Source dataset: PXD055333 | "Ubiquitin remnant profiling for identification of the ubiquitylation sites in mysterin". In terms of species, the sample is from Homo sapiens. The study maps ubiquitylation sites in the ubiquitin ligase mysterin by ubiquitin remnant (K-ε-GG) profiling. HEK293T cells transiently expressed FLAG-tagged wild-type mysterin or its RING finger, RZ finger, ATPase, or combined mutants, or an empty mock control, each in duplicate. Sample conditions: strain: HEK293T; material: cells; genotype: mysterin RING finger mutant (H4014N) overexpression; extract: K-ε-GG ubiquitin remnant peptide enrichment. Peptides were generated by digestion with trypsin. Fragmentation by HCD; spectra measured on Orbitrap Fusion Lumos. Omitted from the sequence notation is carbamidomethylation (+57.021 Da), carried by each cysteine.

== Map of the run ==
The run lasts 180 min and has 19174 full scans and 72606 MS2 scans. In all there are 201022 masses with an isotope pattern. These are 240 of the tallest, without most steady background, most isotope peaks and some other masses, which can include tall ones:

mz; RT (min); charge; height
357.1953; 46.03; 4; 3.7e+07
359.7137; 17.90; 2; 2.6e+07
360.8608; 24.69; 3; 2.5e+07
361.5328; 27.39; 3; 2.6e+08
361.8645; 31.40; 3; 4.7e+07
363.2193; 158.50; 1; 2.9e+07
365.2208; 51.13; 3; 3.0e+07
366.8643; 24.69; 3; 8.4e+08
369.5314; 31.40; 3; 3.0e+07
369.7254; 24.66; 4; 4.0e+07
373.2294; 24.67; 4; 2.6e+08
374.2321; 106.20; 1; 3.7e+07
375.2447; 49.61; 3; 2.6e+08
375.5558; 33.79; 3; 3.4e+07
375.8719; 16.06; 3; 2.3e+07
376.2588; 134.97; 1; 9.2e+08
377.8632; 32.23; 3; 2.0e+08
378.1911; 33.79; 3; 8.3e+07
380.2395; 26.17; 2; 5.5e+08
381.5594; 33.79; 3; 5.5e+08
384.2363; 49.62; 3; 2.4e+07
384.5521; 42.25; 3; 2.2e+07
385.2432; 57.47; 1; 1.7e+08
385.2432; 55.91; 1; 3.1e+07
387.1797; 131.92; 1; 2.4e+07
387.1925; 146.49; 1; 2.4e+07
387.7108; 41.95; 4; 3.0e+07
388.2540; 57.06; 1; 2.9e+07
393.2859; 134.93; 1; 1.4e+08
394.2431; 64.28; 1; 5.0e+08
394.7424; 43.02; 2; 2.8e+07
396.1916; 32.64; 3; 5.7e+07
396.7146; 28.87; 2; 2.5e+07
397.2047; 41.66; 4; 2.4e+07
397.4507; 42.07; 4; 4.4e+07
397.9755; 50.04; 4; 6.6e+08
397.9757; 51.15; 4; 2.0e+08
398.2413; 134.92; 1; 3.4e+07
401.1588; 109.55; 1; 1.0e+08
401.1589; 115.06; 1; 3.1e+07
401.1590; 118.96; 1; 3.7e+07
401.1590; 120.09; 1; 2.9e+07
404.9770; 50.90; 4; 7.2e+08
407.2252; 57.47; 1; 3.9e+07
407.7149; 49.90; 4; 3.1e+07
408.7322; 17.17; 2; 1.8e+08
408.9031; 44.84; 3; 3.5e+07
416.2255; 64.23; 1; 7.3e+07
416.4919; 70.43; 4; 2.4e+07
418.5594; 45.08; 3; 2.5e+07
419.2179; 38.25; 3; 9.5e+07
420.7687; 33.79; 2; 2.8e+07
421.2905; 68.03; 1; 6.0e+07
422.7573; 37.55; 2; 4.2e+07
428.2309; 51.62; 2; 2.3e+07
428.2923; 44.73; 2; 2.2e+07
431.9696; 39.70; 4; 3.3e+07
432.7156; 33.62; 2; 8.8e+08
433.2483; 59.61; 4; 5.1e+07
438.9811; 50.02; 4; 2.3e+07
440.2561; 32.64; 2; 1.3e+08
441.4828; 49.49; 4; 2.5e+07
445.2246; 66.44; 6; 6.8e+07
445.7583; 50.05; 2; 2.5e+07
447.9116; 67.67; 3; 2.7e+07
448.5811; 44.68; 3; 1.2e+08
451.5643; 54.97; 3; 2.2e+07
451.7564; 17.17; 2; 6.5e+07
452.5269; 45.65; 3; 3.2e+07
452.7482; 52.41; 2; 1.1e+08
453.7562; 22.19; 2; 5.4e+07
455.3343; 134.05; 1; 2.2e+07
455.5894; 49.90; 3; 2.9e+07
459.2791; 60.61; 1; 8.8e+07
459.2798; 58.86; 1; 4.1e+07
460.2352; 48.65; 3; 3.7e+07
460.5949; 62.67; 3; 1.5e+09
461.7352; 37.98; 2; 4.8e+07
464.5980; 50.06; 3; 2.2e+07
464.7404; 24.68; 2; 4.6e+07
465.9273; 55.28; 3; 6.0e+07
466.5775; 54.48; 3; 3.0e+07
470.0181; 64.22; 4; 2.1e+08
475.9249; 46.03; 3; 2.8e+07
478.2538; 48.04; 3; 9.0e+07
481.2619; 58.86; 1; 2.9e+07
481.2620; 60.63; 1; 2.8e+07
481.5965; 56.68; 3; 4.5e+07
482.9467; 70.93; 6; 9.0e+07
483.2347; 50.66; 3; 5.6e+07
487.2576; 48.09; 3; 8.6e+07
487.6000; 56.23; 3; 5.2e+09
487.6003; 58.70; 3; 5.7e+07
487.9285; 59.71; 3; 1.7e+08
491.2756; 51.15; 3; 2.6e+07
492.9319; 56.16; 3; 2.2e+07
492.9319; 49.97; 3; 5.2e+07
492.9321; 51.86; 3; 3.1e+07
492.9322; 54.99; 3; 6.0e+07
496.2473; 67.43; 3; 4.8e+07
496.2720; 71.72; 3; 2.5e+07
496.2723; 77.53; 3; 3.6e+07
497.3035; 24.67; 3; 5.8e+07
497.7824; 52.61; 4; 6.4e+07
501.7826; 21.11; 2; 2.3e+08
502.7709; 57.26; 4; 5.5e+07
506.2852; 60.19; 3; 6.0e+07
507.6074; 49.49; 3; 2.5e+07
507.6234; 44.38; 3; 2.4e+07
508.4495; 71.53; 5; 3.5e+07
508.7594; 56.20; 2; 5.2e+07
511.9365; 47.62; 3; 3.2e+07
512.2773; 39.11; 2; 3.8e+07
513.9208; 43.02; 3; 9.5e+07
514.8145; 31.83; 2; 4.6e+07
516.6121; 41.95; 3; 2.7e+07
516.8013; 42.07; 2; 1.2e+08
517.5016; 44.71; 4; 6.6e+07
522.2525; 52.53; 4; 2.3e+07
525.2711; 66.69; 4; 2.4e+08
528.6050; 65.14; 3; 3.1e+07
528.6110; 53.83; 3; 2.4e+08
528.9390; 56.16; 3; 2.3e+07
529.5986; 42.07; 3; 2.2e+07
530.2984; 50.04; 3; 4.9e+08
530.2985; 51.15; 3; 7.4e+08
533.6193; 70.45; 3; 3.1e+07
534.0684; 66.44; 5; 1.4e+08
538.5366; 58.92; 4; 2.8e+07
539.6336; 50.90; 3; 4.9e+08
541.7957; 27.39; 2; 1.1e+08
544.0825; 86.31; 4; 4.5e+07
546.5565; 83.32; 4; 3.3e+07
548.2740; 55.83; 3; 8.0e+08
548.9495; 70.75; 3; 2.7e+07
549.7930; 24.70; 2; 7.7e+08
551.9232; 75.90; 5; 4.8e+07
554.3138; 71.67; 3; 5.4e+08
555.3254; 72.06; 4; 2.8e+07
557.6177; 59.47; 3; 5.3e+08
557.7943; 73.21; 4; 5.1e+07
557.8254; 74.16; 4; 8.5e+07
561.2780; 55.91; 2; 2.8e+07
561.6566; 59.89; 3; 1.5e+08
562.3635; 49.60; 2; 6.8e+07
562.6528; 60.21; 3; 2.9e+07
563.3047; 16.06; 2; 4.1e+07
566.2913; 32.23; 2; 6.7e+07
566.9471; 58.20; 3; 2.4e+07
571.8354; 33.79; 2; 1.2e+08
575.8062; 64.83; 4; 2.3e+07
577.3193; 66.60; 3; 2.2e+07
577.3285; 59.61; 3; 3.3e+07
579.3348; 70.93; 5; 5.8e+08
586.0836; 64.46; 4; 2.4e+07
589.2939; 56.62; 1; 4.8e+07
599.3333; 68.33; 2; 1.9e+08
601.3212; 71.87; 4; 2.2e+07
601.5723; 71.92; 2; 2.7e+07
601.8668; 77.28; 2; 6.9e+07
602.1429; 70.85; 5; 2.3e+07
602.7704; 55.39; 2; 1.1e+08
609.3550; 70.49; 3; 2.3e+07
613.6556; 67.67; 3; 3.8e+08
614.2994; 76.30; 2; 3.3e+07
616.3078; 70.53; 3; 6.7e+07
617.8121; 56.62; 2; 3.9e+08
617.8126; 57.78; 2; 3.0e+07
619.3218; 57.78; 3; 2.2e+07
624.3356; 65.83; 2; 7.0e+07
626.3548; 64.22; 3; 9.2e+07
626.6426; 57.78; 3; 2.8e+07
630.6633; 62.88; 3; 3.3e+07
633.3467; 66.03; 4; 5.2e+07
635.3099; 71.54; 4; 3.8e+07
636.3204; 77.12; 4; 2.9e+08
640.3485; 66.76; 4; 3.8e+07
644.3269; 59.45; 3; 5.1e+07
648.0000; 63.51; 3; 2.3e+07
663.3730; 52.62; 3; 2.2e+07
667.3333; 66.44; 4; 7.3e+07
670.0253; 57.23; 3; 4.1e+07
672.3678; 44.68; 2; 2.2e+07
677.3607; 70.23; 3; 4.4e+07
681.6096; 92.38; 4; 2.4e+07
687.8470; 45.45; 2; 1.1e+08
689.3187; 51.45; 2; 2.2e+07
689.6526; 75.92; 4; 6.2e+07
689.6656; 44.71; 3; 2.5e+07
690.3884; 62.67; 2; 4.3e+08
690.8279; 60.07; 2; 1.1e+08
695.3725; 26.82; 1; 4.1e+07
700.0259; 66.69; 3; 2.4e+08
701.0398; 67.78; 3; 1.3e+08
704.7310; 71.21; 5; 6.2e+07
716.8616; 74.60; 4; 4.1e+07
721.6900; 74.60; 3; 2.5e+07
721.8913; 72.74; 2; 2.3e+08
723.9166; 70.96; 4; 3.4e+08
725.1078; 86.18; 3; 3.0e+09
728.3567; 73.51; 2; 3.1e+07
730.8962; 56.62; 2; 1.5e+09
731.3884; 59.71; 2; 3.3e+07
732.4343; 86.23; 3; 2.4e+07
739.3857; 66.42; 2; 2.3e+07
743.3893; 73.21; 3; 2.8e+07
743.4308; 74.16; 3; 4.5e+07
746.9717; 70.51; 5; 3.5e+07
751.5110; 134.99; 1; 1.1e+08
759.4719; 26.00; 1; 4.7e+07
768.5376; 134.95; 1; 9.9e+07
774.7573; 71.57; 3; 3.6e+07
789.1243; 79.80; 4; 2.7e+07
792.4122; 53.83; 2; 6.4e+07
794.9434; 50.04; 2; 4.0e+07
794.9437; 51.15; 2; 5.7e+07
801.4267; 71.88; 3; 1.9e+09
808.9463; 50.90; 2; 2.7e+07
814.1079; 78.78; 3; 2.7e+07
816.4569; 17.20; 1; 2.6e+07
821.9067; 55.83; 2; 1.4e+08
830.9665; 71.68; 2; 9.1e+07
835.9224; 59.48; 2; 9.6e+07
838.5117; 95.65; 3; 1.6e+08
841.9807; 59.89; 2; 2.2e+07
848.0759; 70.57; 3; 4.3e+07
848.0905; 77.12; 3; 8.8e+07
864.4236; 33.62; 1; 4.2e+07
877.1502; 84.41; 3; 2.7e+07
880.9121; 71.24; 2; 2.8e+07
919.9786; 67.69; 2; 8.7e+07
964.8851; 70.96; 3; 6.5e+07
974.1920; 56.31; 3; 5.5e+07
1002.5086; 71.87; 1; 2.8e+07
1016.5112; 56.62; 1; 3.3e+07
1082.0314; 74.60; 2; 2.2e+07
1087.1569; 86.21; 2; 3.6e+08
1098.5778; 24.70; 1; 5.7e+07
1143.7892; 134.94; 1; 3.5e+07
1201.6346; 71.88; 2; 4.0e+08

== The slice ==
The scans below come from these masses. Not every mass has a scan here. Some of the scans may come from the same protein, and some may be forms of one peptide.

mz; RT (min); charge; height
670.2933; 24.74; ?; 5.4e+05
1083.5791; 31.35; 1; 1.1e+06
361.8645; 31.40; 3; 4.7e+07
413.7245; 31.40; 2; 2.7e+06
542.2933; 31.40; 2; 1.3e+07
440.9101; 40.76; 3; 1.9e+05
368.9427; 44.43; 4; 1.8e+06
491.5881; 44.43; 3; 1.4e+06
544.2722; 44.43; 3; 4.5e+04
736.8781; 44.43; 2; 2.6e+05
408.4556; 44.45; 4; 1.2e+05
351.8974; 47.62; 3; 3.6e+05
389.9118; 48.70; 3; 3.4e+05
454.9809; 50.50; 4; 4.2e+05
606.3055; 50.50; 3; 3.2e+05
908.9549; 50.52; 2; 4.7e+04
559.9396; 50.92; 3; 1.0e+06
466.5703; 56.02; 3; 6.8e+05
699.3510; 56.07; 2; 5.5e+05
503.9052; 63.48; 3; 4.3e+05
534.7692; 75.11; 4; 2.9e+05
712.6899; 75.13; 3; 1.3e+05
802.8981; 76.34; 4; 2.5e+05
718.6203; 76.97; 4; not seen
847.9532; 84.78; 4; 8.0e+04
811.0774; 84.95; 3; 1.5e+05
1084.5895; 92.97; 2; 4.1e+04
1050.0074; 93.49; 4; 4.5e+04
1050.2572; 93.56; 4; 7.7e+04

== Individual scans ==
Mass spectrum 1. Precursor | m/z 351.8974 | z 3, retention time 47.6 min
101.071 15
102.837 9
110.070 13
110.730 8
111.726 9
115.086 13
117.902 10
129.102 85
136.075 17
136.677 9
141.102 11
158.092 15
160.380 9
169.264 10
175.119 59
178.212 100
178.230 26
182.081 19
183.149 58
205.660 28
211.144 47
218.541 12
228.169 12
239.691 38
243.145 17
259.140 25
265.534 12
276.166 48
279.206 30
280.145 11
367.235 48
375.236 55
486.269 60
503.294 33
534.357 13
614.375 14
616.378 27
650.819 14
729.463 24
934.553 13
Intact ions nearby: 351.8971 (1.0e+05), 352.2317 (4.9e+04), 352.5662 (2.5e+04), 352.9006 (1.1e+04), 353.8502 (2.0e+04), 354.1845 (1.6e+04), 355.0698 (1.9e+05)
Candidates:
1. VKPLLQVTR (99%)
From: Myosin-10 (MYH10, P35580) (or a close relative)
Peak annotations:
101.071  imm Q
158.092  y1-NH3
175.119  y1
211.144  b2-NH3
228.169  b2
243.145  y4-H2O++
259.140  y2-NH3
276.166  y2
375.236  y3
486.269  y4-NH3
503.294  y4
616.378  y5
729.463  y6

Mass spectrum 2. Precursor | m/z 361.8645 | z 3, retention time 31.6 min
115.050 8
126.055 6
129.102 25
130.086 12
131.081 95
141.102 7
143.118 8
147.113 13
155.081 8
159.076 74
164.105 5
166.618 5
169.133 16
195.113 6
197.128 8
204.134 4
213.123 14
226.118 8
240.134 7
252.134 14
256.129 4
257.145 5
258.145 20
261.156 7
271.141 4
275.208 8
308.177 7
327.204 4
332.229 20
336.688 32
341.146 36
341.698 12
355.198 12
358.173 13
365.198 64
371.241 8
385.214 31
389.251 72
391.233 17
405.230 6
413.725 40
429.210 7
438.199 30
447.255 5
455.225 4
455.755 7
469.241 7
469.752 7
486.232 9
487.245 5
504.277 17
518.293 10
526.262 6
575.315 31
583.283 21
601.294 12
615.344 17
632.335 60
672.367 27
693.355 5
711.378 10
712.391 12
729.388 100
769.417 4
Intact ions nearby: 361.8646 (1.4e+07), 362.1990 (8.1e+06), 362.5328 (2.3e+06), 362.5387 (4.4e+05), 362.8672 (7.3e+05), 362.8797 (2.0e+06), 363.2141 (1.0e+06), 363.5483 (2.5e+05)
Candidates:
1. SAVPPGADK[GG]K (99%)
From: Small ribosomal subunit protein eS10 (RPS10, P46783)
Peak annotations:
129.102  y1-H2O
130.086  y1-NH3
131.081  a2
147.113  y1
155.081  int PG
159.076  b2
169.133  int VP-CO
195.113  int PP
197.128  int VP
226.118  int PGA
240.134  b3-H2O
252.134  int PPG
258.145  b3
327.204  a4
341.146  int PGAD
355.198  b4
358.173  int DK[GG]
365.198  y6++
371.241  y2-H2O
389.251  y2
413.725  y7++
429.210  int ADK[GG]
438.199  int PPGAD
469.241  b9++
486.232  int GADK[GG]
504.277  y3
575.315  y4
583.283  int PGADK[GG]
632.335  y5
711.378  y6-H2O
729.388  y6

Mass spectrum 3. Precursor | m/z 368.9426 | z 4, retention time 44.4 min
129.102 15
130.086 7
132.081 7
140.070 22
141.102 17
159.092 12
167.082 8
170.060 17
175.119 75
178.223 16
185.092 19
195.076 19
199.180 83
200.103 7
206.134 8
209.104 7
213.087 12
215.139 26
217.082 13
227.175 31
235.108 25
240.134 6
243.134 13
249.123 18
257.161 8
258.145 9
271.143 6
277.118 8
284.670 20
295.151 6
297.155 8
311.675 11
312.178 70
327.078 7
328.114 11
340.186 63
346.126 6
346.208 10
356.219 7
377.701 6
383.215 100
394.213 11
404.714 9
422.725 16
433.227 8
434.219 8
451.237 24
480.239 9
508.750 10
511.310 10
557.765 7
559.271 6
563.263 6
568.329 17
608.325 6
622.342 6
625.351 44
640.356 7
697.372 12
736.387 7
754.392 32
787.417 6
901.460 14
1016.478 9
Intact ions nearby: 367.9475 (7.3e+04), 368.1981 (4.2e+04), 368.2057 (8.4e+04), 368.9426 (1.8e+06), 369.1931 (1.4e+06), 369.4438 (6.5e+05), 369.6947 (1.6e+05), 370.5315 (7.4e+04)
Candidates:
1. IIETDFEK[GG]AHR (99%)
From: Zinc transporter ZIP3 (SLC39A3, Q9BRY0)
Peak annotations:
175.119  y1
199.180  a2
209.104  int AH
215.139  int IE-CO
217.082  int TD
227.175  b2
243.134  int IE
249.123  int FE-CO
277.118  int FE
295.151  y2-NH3
312.178  y2
328.114  int ETD-H2O
346.126  int ETD
356.219  b3
377.701  y5++
383.215  y3
451.237  y6++
508.750  y7++
559.271  y8++
608.325  y4-NH3
625.351  y4
736.387  y5-H2O
754.392  y5
901.460  y6
1016.478  y7

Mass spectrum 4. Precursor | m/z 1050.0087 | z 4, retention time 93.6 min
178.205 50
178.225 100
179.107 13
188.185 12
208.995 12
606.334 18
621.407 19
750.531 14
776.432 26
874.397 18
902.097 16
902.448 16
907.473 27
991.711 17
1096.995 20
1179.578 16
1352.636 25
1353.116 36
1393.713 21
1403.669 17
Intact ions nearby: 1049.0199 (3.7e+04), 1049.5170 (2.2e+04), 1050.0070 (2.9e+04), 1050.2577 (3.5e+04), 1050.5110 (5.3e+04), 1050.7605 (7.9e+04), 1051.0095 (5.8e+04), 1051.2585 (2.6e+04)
Candidates:
1. AAYPDLENPPLLVTPSQQAK[GG]FGDYQCNSAMGISQMLK (60%)
From: Arginine--tRNA ligase, cytoplasmic (RARS1, P54136), if the peptide is right
Peak annotations:
606.334  y5
776.432  y7
874.397  b8
907.473  y8
1179.578  y11
1393.713  b13

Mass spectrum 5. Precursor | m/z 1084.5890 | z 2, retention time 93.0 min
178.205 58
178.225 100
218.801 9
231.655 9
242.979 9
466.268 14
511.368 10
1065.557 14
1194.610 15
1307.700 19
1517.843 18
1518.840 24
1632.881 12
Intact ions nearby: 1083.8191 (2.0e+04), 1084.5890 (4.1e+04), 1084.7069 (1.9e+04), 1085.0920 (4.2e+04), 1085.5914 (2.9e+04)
Candidates:
1. [Gln->pyro-Glu]-QLLQANPILESFGNAK[GG]TVK (85%)
From: Myosin-10 (MYH10, P35580)
Peak annotations:
466.268  b4
1065.557  y9
1194.610  y10
1307.700  y11
1517.843  y13
1518.840  y13 iso1

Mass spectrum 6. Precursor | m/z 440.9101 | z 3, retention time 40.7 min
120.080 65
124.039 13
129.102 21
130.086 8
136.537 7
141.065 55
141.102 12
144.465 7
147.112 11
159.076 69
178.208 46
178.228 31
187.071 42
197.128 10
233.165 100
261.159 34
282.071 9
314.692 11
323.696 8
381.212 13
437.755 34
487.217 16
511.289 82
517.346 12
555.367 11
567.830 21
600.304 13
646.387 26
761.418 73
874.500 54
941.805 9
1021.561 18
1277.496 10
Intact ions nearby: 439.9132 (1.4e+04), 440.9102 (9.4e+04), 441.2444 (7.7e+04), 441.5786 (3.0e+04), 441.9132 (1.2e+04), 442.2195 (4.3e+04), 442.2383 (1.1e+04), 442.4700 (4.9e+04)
Candidates:
1. GEIFLDEK[GG]KK (80%)
2. GEIFLDEKK[GG]K (20%)
The doubt is over which residue is modified.
From: Peroxiredoxin-like 2A (PRXL2A, Q9BRX8)
Peak annotations under the best match:
120.080  imm F
129.102  y1-H2O
130.086  y1-NH3
147.112  y1
159.076  a2
187.071  b2
233.165  int IF-CO
261.159  int IF
314.692  y4-H2O++
323.696  y4++
381.212  y5++
437.755  y6++
487.217  int DEK[GG]
511.289  y7++
517.346  y3
567.830  y8++
600.304  int LDEK[GG]
646.387  y4
761.418  y5
874.500  y6
1021.561  y7

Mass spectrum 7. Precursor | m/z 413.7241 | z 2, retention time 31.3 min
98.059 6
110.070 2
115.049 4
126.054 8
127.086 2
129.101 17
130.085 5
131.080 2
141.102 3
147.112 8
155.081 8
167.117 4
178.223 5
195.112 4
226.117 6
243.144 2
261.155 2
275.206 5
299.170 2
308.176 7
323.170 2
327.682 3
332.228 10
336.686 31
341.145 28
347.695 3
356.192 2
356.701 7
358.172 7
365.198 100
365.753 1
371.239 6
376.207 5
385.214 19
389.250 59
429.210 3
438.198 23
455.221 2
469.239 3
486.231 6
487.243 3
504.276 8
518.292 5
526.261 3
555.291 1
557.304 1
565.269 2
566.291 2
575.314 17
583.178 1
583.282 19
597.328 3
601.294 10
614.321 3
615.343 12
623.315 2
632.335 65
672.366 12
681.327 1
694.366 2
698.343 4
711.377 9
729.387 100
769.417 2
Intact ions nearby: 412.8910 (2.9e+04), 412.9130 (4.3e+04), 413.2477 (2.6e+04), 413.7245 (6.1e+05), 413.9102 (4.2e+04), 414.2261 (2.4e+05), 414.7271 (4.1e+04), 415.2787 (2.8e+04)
Relative to scan 2, this peptide measures about 257.14 Da lighter. The two peak together, so the shorter may have broken off the longer in the ion source. The peaks in common include that scan's y1, y2, y3, y4, y5, y6 and y6++.
Candidates:
1. PPGADK[GG]K (98%)
From: Small ribosomal subunit protein eS10 (RPS10, P46783) (or a close relative)
Peak annotations:
127.086  int PG-CO
129.101  y1-H2O
130.085  y1-NH3
147.112  y1
155.081  int PG
167.117  a2
195.112  b2
226.117  int PGA
323.170  b4
341.145  int PGAD
356.192  y6-H2O++
358.172  int DK[GG]
365.198  y6++
371.239  y2-H2O
389.250  y2
429.210  int ADK[GG]
438.198  b5
486.231  int GADK[GG]
504.276  y3
557.304  y4-H2O
575.314  y4
583.282  int PGADK[GG]
614.321  y5-H2O
632.335  y5
711.377  y6-H2O
729.387  y6

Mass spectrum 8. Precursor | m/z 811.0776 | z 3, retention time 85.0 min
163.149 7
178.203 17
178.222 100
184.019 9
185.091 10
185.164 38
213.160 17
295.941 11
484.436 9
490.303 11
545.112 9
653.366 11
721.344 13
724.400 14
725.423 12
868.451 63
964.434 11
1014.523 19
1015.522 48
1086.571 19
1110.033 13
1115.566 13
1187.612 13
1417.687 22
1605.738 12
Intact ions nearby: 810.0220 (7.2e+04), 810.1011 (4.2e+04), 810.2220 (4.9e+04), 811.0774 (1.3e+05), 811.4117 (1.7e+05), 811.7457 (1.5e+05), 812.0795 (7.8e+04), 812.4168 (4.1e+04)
Candidates:
1. IVGLDQVTGMTETAFGSAYK[GG]TK (99%)
From: Myosin-10 (MYH10, P35580)
Peak annotations:
185.164  a2
213.160  b2
490.303  y3
653.366  y4
724.400  y5
725.423  b7
868.451  y7
1014.523  b10
1015.522  y8
1086.571  y9
1110.033  y20++
1115.566  b11
1187.612  y10
1417.687  y12
1605.738  y14

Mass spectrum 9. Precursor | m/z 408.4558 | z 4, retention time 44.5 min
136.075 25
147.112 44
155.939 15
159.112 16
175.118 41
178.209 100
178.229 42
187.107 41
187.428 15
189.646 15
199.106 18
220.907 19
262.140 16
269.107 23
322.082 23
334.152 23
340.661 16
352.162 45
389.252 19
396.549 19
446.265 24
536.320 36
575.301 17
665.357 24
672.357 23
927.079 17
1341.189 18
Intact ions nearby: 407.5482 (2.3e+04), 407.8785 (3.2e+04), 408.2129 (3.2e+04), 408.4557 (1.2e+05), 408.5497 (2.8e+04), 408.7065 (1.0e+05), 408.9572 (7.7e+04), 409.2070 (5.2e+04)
Candidates:
1. DVHMPK[GG]HPELADK (99%)
From: Small ribosomal subunit protein eS10 (RPS10, P46783) (or a close relative)
Peak annotations:
147.112  y1
187.107  a2
262.140  y2
334.152  b3-H2O
352.162  b3
446.265  y4
575.301  y5
672.357  y6

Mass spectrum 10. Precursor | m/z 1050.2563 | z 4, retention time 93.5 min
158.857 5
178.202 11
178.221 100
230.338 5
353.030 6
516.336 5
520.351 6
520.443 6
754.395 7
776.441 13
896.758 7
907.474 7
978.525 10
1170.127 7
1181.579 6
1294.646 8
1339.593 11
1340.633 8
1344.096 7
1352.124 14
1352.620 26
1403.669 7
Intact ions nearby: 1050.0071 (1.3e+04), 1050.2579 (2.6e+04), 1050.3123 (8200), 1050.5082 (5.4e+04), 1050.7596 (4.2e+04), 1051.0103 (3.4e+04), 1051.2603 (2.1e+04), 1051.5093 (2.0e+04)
Candidates:
1. AAYPDLENPPLLVTPSQQAK[GG]FGDYQCNSAMGISQMLK at M+1 (45%)
2. AAYPDLENPPLLVTPSQQAK[GG]FGDYQCN[Deamidated]SAMGISQMLK (5%)
A deamidated peptide is hard to tell from a heavier isotope of the unmodified one.
From: Arginine--tRNA ligase, cytoplasmic (RARS1, P54136), if the peptide is right
Peak annotations under the best match:
520.351  int PPLLV
776.441  y7
907.474  y8
978.525  y9
1181.579  b11
1294.646  b12
1339.593  y12
1352.124  y23++
1352.620  y23++ iso1

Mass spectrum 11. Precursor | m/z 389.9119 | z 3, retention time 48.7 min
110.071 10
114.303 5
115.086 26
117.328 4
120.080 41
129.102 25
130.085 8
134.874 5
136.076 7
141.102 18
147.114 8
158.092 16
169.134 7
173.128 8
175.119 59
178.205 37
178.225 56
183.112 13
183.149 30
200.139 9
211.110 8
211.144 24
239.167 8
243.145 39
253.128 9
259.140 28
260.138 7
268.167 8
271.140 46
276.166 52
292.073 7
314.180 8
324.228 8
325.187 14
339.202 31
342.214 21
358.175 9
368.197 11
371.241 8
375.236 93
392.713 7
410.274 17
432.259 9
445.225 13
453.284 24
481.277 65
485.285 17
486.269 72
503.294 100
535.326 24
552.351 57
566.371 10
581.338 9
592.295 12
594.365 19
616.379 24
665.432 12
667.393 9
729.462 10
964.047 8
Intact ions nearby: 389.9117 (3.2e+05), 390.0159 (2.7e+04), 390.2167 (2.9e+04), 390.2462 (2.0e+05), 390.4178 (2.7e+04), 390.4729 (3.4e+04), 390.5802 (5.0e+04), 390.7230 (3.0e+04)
Against scan 1, the neutral mass is about 114.04 Da heavier. Recurring here: that scan's y1, y2, y3, y4, y5 and y6. Moved by the same mass: scan 1's b2 to 342.214.
Candidates:
1. VK[GG]PLLQVTR (99%)
From: Myosin-10 (MYH10, P35580) (or a close relative)
Peak annotations:
158.092  y1-NH3
175.119  y1
183.149  int PL-CO
211.144  int PL
243.145  y4-H2O++
259.140  y2-NH3
268.167  b4-NH3++
276.166  y2
324.228  int PLL
325.187  b2-NH3
342.214  b2
375.236  y3
453.284  int K[GG]PL
485.285  y4-H2O
486.269  y4-NH3
503.294  y4
535.326  b4-NH3
552.351  b4
616.379  y5
665.432  b5
729.462  y6

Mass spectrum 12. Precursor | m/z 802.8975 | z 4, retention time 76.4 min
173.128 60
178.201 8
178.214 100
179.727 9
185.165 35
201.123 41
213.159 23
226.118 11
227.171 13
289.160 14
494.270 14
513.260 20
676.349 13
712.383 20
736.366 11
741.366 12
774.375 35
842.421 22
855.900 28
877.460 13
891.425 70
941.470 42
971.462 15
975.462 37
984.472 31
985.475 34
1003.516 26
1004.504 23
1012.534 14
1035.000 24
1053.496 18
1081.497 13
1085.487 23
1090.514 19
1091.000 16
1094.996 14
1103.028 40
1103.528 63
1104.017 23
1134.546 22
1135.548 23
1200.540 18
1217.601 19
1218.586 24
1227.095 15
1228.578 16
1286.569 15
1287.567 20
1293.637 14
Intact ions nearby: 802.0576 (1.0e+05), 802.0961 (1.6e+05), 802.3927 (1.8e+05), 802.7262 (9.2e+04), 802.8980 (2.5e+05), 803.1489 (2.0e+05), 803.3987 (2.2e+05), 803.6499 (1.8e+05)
Candidates:
1. VLTAEELNAAQTSVAYGCIK[GG]YADLSHNR (99%)
From: Arginine--tRNA ligase, cytoplasmic (RARS1, P54136)
Peak annotations:
185.165  a2
213.159  b2
289.160  y2
513.260  y4
741.366  y6
774.375  y12++
855.900  y13++
891.425  y14++
975.462  y8
984.472  y16++
1012.534  b10
1035.000  y17++
1090.514  y18-NH3++
1134.546  y19++
1217.601  y9
1218.586  y21-NH3++
1227.095  y21++

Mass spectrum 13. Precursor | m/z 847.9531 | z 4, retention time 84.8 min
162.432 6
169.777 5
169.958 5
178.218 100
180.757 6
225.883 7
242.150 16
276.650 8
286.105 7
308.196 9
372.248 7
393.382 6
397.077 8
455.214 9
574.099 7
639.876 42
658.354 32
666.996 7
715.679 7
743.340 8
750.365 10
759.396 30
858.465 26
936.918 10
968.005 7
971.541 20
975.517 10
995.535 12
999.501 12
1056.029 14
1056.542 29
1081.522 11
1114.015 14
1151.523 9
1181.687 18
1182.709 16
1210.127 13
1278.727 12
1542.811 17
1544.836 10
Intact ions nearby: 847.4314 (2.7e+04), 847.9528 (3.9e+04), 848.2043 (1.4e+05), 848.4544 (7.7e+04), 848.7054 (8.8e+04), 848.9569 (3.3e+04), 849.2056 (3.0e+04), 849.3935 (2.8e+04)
Candidates:
1. LQEVFGHAIK[GG]AAYPDLENPPLLVTPSQQAK (90%)
From: Arginine--tRNA ligase, cytoplasmic (RARS1, P54136)
Peak annotations:
242.150  b2
308.196  int PPL
455.214  int PDLE
639.876  y12++
658.354  y6
759.396  y7
858.465  y8
971.541  y9
995.535  b9
1056.029  b18++
1181.687  y11
1278.727  y12
1542.811  b13

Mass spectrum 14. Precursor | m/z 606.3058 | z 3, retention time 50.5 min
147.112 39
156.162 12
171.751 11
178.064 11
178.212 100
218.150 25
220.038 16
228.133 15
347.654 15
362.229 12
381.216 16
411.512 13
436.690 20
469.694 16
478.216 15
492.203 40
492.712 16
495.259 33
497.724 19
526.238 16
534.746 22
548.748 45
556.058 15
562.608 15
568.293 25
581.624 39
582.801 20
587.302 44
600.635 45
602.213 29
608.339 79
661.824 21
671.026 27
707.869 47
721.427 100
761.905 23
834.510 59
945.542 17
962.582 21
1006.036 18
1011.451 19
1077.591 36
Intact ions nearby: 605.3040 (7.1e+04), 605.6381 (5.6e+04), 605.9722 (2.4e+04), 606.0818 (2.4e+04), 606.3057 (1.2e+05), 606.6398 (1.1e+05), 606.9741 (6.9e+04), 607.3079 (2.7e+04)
Candidates:
1. CK[GG]AEHDQLLLNYAK (99%)
From: Lamin-B1 (LMNB1, P20700)
Peak annotations:
147.112  y1
218.150  y2
228.133  int LN
381.216  y3
492.203  b7++
495.259  y4
548.748  b8++
600.635  prec-NH3+++
608.339  y5
661.824  b10++
707.869  y12++
721.427  y6
834.510  y7
945.542  y8-NH3
962.582  y8
1077.591  y9

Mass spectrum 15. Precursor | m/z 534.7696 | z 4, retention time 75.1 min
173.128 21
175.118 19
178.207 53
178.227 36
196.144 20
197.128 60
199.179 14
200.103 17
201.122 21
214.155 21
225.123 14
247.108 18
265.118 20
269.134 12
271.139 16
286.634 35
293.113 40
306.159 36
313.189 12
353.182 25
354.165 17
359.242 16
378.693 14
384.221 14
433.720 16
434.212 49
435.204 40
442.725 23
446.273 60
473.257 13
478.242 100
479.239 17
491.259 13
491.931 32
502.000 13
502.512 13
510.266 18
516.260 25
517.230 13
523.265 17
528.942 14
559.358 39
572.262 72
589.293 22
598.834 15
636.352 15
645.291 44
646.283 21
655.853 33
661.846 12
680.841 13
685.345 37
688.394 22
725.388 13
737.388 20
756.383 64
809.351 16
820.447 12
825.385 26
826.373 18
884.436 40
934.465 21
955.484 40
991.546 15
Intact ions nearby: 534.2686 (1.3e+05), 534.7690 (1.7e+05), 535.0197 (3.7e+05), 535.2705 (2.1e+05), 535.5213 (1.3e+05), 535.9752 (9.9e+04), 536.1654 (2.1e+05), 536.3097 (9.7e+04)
Candidates:
1. QIEYEYK[GG]LAQALHEMR (99%)
From: Lamin-B1 (LMNB1, P20700)
Peak annotations:
175.118  y1
200.103  int AQ
214.155  a2
225.123  b2-NH3
265.118  int EY-CO
271.139  int AQA
286.634  y4++
293.113  int EY
306.159  y2
313.189  int LAQ
353.182  b3-H2O
354.165  b3-NH3
378.693  y6++
433.720  y7-H2O++
434.212  y7-NH3++
435.204  y3
442.725  y7++
478.242  y8++
491.931  y11+++
517.230  b4-NH3
572.262  y4
589.293  y13+++
645.291  b5-H2O
646.283  b5-NH3
655.853  y10++
685.345  y5
737.388  y11++
756.383  y6
809.351  b6-NH3
826.373  b6
884.436  y7
955.484  y8

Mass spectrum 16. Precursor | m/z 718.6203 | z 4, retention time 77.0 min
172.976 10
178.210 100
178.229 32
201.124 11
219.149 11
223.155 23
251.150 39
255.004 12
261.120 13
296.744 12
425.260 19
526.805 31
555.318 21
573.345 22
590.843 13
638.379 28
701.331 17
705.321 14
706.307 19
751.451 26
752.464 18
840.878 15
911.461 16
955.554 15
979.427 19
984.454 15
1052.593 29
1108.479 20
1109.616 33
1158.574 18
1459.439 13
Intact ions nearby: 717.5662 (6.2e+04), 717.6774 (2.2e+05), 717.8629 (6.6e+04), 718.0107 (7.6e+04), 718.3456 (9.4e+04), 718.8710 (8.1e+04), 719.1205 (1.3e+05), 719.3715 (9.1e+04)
Candidates:
1. HLPDNECIEK[GG]VEIAGPGFINVHLR (90%)
From: Arginine--tRNA ligase, cytoplasmic (RARS1, P54136)
Peak annotations:
223.155  a2
251.150  b2
425.260  y3
526.805  y9++
555.318  y10++
590.843  y11++
638.379  y5
706.307  b6
751.451  y6
955.554  y8
979.427  b8
1052.593  y9
1108.479  b9
1109.616  y10

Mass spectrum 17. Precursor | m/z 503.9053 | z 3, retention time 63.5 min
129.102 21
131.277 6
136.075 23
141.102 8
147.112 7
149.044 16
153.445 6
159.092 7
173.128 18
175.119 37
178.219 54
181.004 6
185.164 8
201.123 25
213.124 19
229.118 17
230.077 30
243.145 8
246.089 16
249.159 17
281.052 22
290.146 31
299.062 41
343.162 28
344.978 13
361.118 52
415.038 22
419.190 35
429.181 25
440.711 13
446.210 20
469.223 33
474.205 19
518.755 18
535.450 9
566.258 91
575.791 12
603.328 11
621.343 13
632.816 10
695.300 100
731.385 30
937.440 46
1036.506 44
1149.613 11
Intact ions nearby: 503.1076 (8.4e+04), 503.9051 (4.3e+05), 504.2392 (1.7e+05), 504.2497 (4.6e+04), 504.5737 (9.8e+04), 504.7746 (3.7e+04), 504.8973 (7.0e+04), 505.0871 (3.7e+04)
Candidates:
1. MNDIVK[GG]EFEDR (99%)
From: Arginine--tRNA ligase, cytoplasmic (RARS1, P54136)
Peak annotations:
175.119  y1
201.123  int DI-CO
229.118  int DI
230.077  int ND
246.089  b2
290.146  y2
343.162  int NDI
361.118  b3
419.190  y3
446.210  a4
469.223  y6++
474.205  b4
518.755  y7++
566.258  y4
632.816  y9++
695.300  y5
937.440  y6
1036.506  y7

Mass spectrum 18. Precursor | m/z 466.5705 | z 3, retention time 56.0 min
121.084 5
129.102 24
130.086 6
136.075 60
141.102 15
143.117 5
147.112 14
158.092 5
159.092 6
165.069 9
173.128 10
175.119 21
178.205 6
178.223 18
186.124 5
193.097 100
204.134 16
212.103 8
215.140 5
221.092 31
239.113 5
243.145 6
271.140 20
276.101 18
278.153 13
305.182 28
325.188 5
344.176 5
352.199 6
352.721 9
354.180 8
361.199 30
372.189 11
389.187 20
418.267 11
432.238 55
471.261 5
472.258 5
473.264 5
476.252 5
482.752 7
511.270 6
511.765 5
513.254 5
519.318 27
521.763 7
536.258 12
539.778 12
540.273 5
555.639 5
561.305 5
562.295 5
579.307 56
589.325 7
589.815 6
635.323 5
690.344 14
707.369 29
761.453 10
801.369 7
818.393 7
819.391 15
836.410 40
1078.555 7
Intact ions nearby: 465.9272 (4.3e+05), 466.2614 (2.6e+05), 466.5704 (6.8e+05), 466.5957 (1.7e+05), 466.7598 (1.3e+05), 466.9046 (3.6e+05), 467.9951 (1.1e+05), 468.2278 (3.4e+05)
Candidates:
1. GYVK[GG]EQFAWR (99%)
From: Small ribosomal subunit protein eS10 (RPS10, P46783)
Peak annotations:
136.075  imm Y
158.092  y1-NH3
159.092  imm W
175.119  y1
193.097  a2
221.092  b2
344.176  y2-NH3
354.180  y5++
361.199  y2
372.189  int K[GG]E
432.238  y3
471.261  int VK[GG]E
539.778  y7++
562.295  b4
579.307  y4
690.344  y5-NH3
707.369  y5
818.393  y6-H2O
819.391  b6
836.410  y6
1078.555  y7

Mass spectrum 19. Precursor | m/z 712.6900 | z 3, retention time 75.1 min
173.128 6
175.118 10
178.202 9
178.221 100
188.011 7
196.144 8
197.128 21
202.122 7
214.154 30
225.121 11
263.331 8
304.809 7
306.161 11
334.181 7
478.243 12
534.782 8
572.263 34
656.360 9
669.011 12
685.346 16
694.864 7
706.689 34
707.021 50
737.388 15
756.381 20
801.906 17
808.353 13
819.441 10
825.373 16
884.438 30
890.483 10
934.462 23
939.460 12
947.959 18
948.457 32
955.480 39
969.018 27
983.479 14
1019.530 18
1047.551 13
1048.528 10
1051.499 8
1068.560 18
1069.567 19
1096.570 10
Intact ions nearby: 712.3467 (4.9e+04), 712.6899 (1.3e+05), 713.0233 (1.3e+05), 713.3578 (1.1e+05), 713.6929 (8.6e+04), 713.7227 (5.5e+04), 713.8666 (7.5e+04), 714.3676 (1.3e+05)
The same neutral mass as scan 15, in a different charge state and at about the same time. Recurring here: scan 15's y2, y4, y5, y6, y7, y8, y8++ and y11++.
Candidates:
1. QIEYEYK[GG]LAQALHEMR (99%)
From: Lamin-B1 (LMNB1, P20700)
Peak annotations:
175.118  y1
214.154  a2
225.121  b2-NH3
306.161  y2
478.243  y8++
534.782  y9++
572.263  y4
685.346  y5
706.689  prec-H2O+++
707.021  prec-NH3+++
737.388  y11++
756.381  y6
801.906  y12++
808.353  b6-H2O
884.438  y7
939.460  y14-NH3++
947.959  y14++
948.457  y14++ iso1
955.480  y8
1068.560  y9
1069.567  y9 iso1

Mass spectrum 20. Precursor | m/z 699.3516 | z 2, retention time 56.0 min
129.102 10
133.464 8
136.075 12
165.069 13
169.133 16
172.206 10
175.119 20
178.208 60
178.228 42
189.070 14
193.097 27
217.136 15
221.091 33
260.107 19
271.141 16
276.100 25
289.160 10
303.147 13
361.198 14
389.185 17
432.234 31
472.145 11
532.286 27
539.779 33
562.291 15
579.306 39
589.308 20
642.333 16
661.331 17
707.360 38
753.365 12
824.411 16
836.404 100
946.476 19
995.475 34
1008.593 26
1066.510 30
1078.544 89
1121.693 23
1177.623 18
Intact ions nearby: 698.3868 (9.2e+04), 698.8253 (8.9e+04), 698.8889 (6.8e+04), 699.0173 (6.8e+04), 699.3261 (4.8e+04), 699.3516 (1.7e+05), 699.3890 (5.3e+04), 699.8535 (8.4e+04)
Same neutral mass as scan 18, at another charge and at about the same time. Shared peaks include that scan's y1, y2, y3, y4, y5, y6, y7 and y7++.
Candidates:
1. GYVK[GG]EQFAWR (99%)
From: Small ribosomal subunit protein eS10 (RPS10, P46783)
Peak annotations:
136.075  imm Y
175.119  y1
193.097  a2
221.091  b2
361.198  y2
432.234  y3
539.779  y7++
562.291  b4
579.306  y4
589.308  y8++
707.360  y5
836.404  y6
1078.544  y7
1177.623  y8

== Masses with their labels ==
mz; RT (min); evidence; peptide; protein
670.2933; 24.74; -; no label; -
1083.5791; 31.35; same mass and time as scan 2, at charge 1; SAVPPGADK[GG]K; RPS10
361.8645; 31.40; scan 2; SAVPPGADK[GG]K; RPS10
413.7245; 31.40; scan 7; PPGADK[GG]K; RPS10 (or a close relative)
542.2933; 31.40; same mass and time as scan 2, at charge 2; SAVPPGADK[GG]K; RPS10
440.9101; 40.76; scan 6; GEIFLDEK[GG]KK (site uncertain); PRXL2A
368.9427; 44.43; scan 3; IIETDFEK[GG]AHR; SLC39A3
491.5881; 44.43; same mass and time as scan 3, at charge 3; IIETDFEK[GG]AHR; SLC39A3
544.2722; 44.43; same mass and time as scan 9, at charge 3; DVHMPK[GG]HPELADK; RPS10 (or a close relative)
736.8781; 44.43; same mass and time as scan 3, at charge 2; IIETDFEK[GG]AHR; SLC39A3
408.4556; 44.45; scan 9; DVHMPK[GG]HPELADK; RPS10 (or a close relative)
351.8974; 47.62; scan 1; VKPLLQVTR; MYH10 (or a close relative)
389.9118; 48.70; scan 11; VK[GG]PLLQVTR; MYH10 (or a close relative)
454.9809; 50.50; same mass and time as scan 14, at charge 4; CK[GG]AEHDQLLLNYAK; LMNB1
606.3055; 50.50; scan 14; CK[GG]AEHDQLLLNYAK; LMNB1
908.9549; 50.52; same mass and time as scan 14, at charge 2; CK[GG]AEHDQLLLNYAK; LMNB1
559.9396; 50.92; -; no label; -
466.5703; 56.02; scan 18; GYVK[GG]EQFAWR; RPS10
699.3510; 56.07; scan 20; GYVK[GG]EQFAWR; RPS10
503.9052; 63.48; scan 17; MNDIVK[GG]EFEDR; RARS1
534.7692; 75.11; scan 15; QIEYEYK[GG]LAQALHEMR; LMNB1
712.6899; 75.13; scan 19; QIEYEYK[GG]LAQALHEMR; LMNB1
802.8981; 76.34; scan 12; VLTAEELNAAQTSVAYGCIK[GG]YADLSHNR; RARS1
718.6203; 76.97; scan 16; HLPDNECIEK[GG]VEIAGPGFINVHLR; RARS1
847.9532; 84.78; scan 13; LQEVFGHAIK[GG]AAYPDLENPPLLVTPSQQAK; RARS1
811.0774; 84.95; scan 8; IVGLDQVTGMTETAFGSAYK[GG]TK; MYH10
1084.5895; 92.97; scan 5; [Gln->pyro-Glu]-QLLQANPILESFGNAK[GG]TVK; MYH10
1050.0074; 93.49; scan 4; AAYPDLENPPLLVTPSQQAK[GG]FGDYQCNSAMGISQMLK (uncertain); RARS1, if the peptide is right
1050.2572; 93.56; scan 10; AAYPDLENPPLLVTPSQQAK[GG]FGDYQCNSAMGISQMLK at M+1 (only a guess); RARS1, if the peptide is right

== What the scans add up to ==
- Scans 1, 5, 8 and 11: 3 peptides of Myosin-10 (MYH10, P35580). These scans cover residues 217-235, 625-646 and 841-849 of its 1976 residues. 1 of the peptides could also come from a close relative.
- Scans 2, 7, 9, 18 and 20: 4 peptides of Small ribosomal subunit protein eS10 (RPS10, P46783). These scans cover residues 26-38, 56-65 and 130-139 of its 165 residues. 2 of the peptides could also come from a close relative.
- Scans 12, 13, 16 and 17: 4 peptides of Arginine--tRNA ligase, cytoplasmic (RARS1, P54136). These scans cover residues 80-109, 144-167, 342-352 and 485-512 of its 660 residues. Scans 4 and 10 may belong here too.
- Scans 14, 15 and 19: 2 peptides of Lamin-B1 (LMNB1, P20700). These scans cover residues 110-123 and 235-250 of its 586 residues.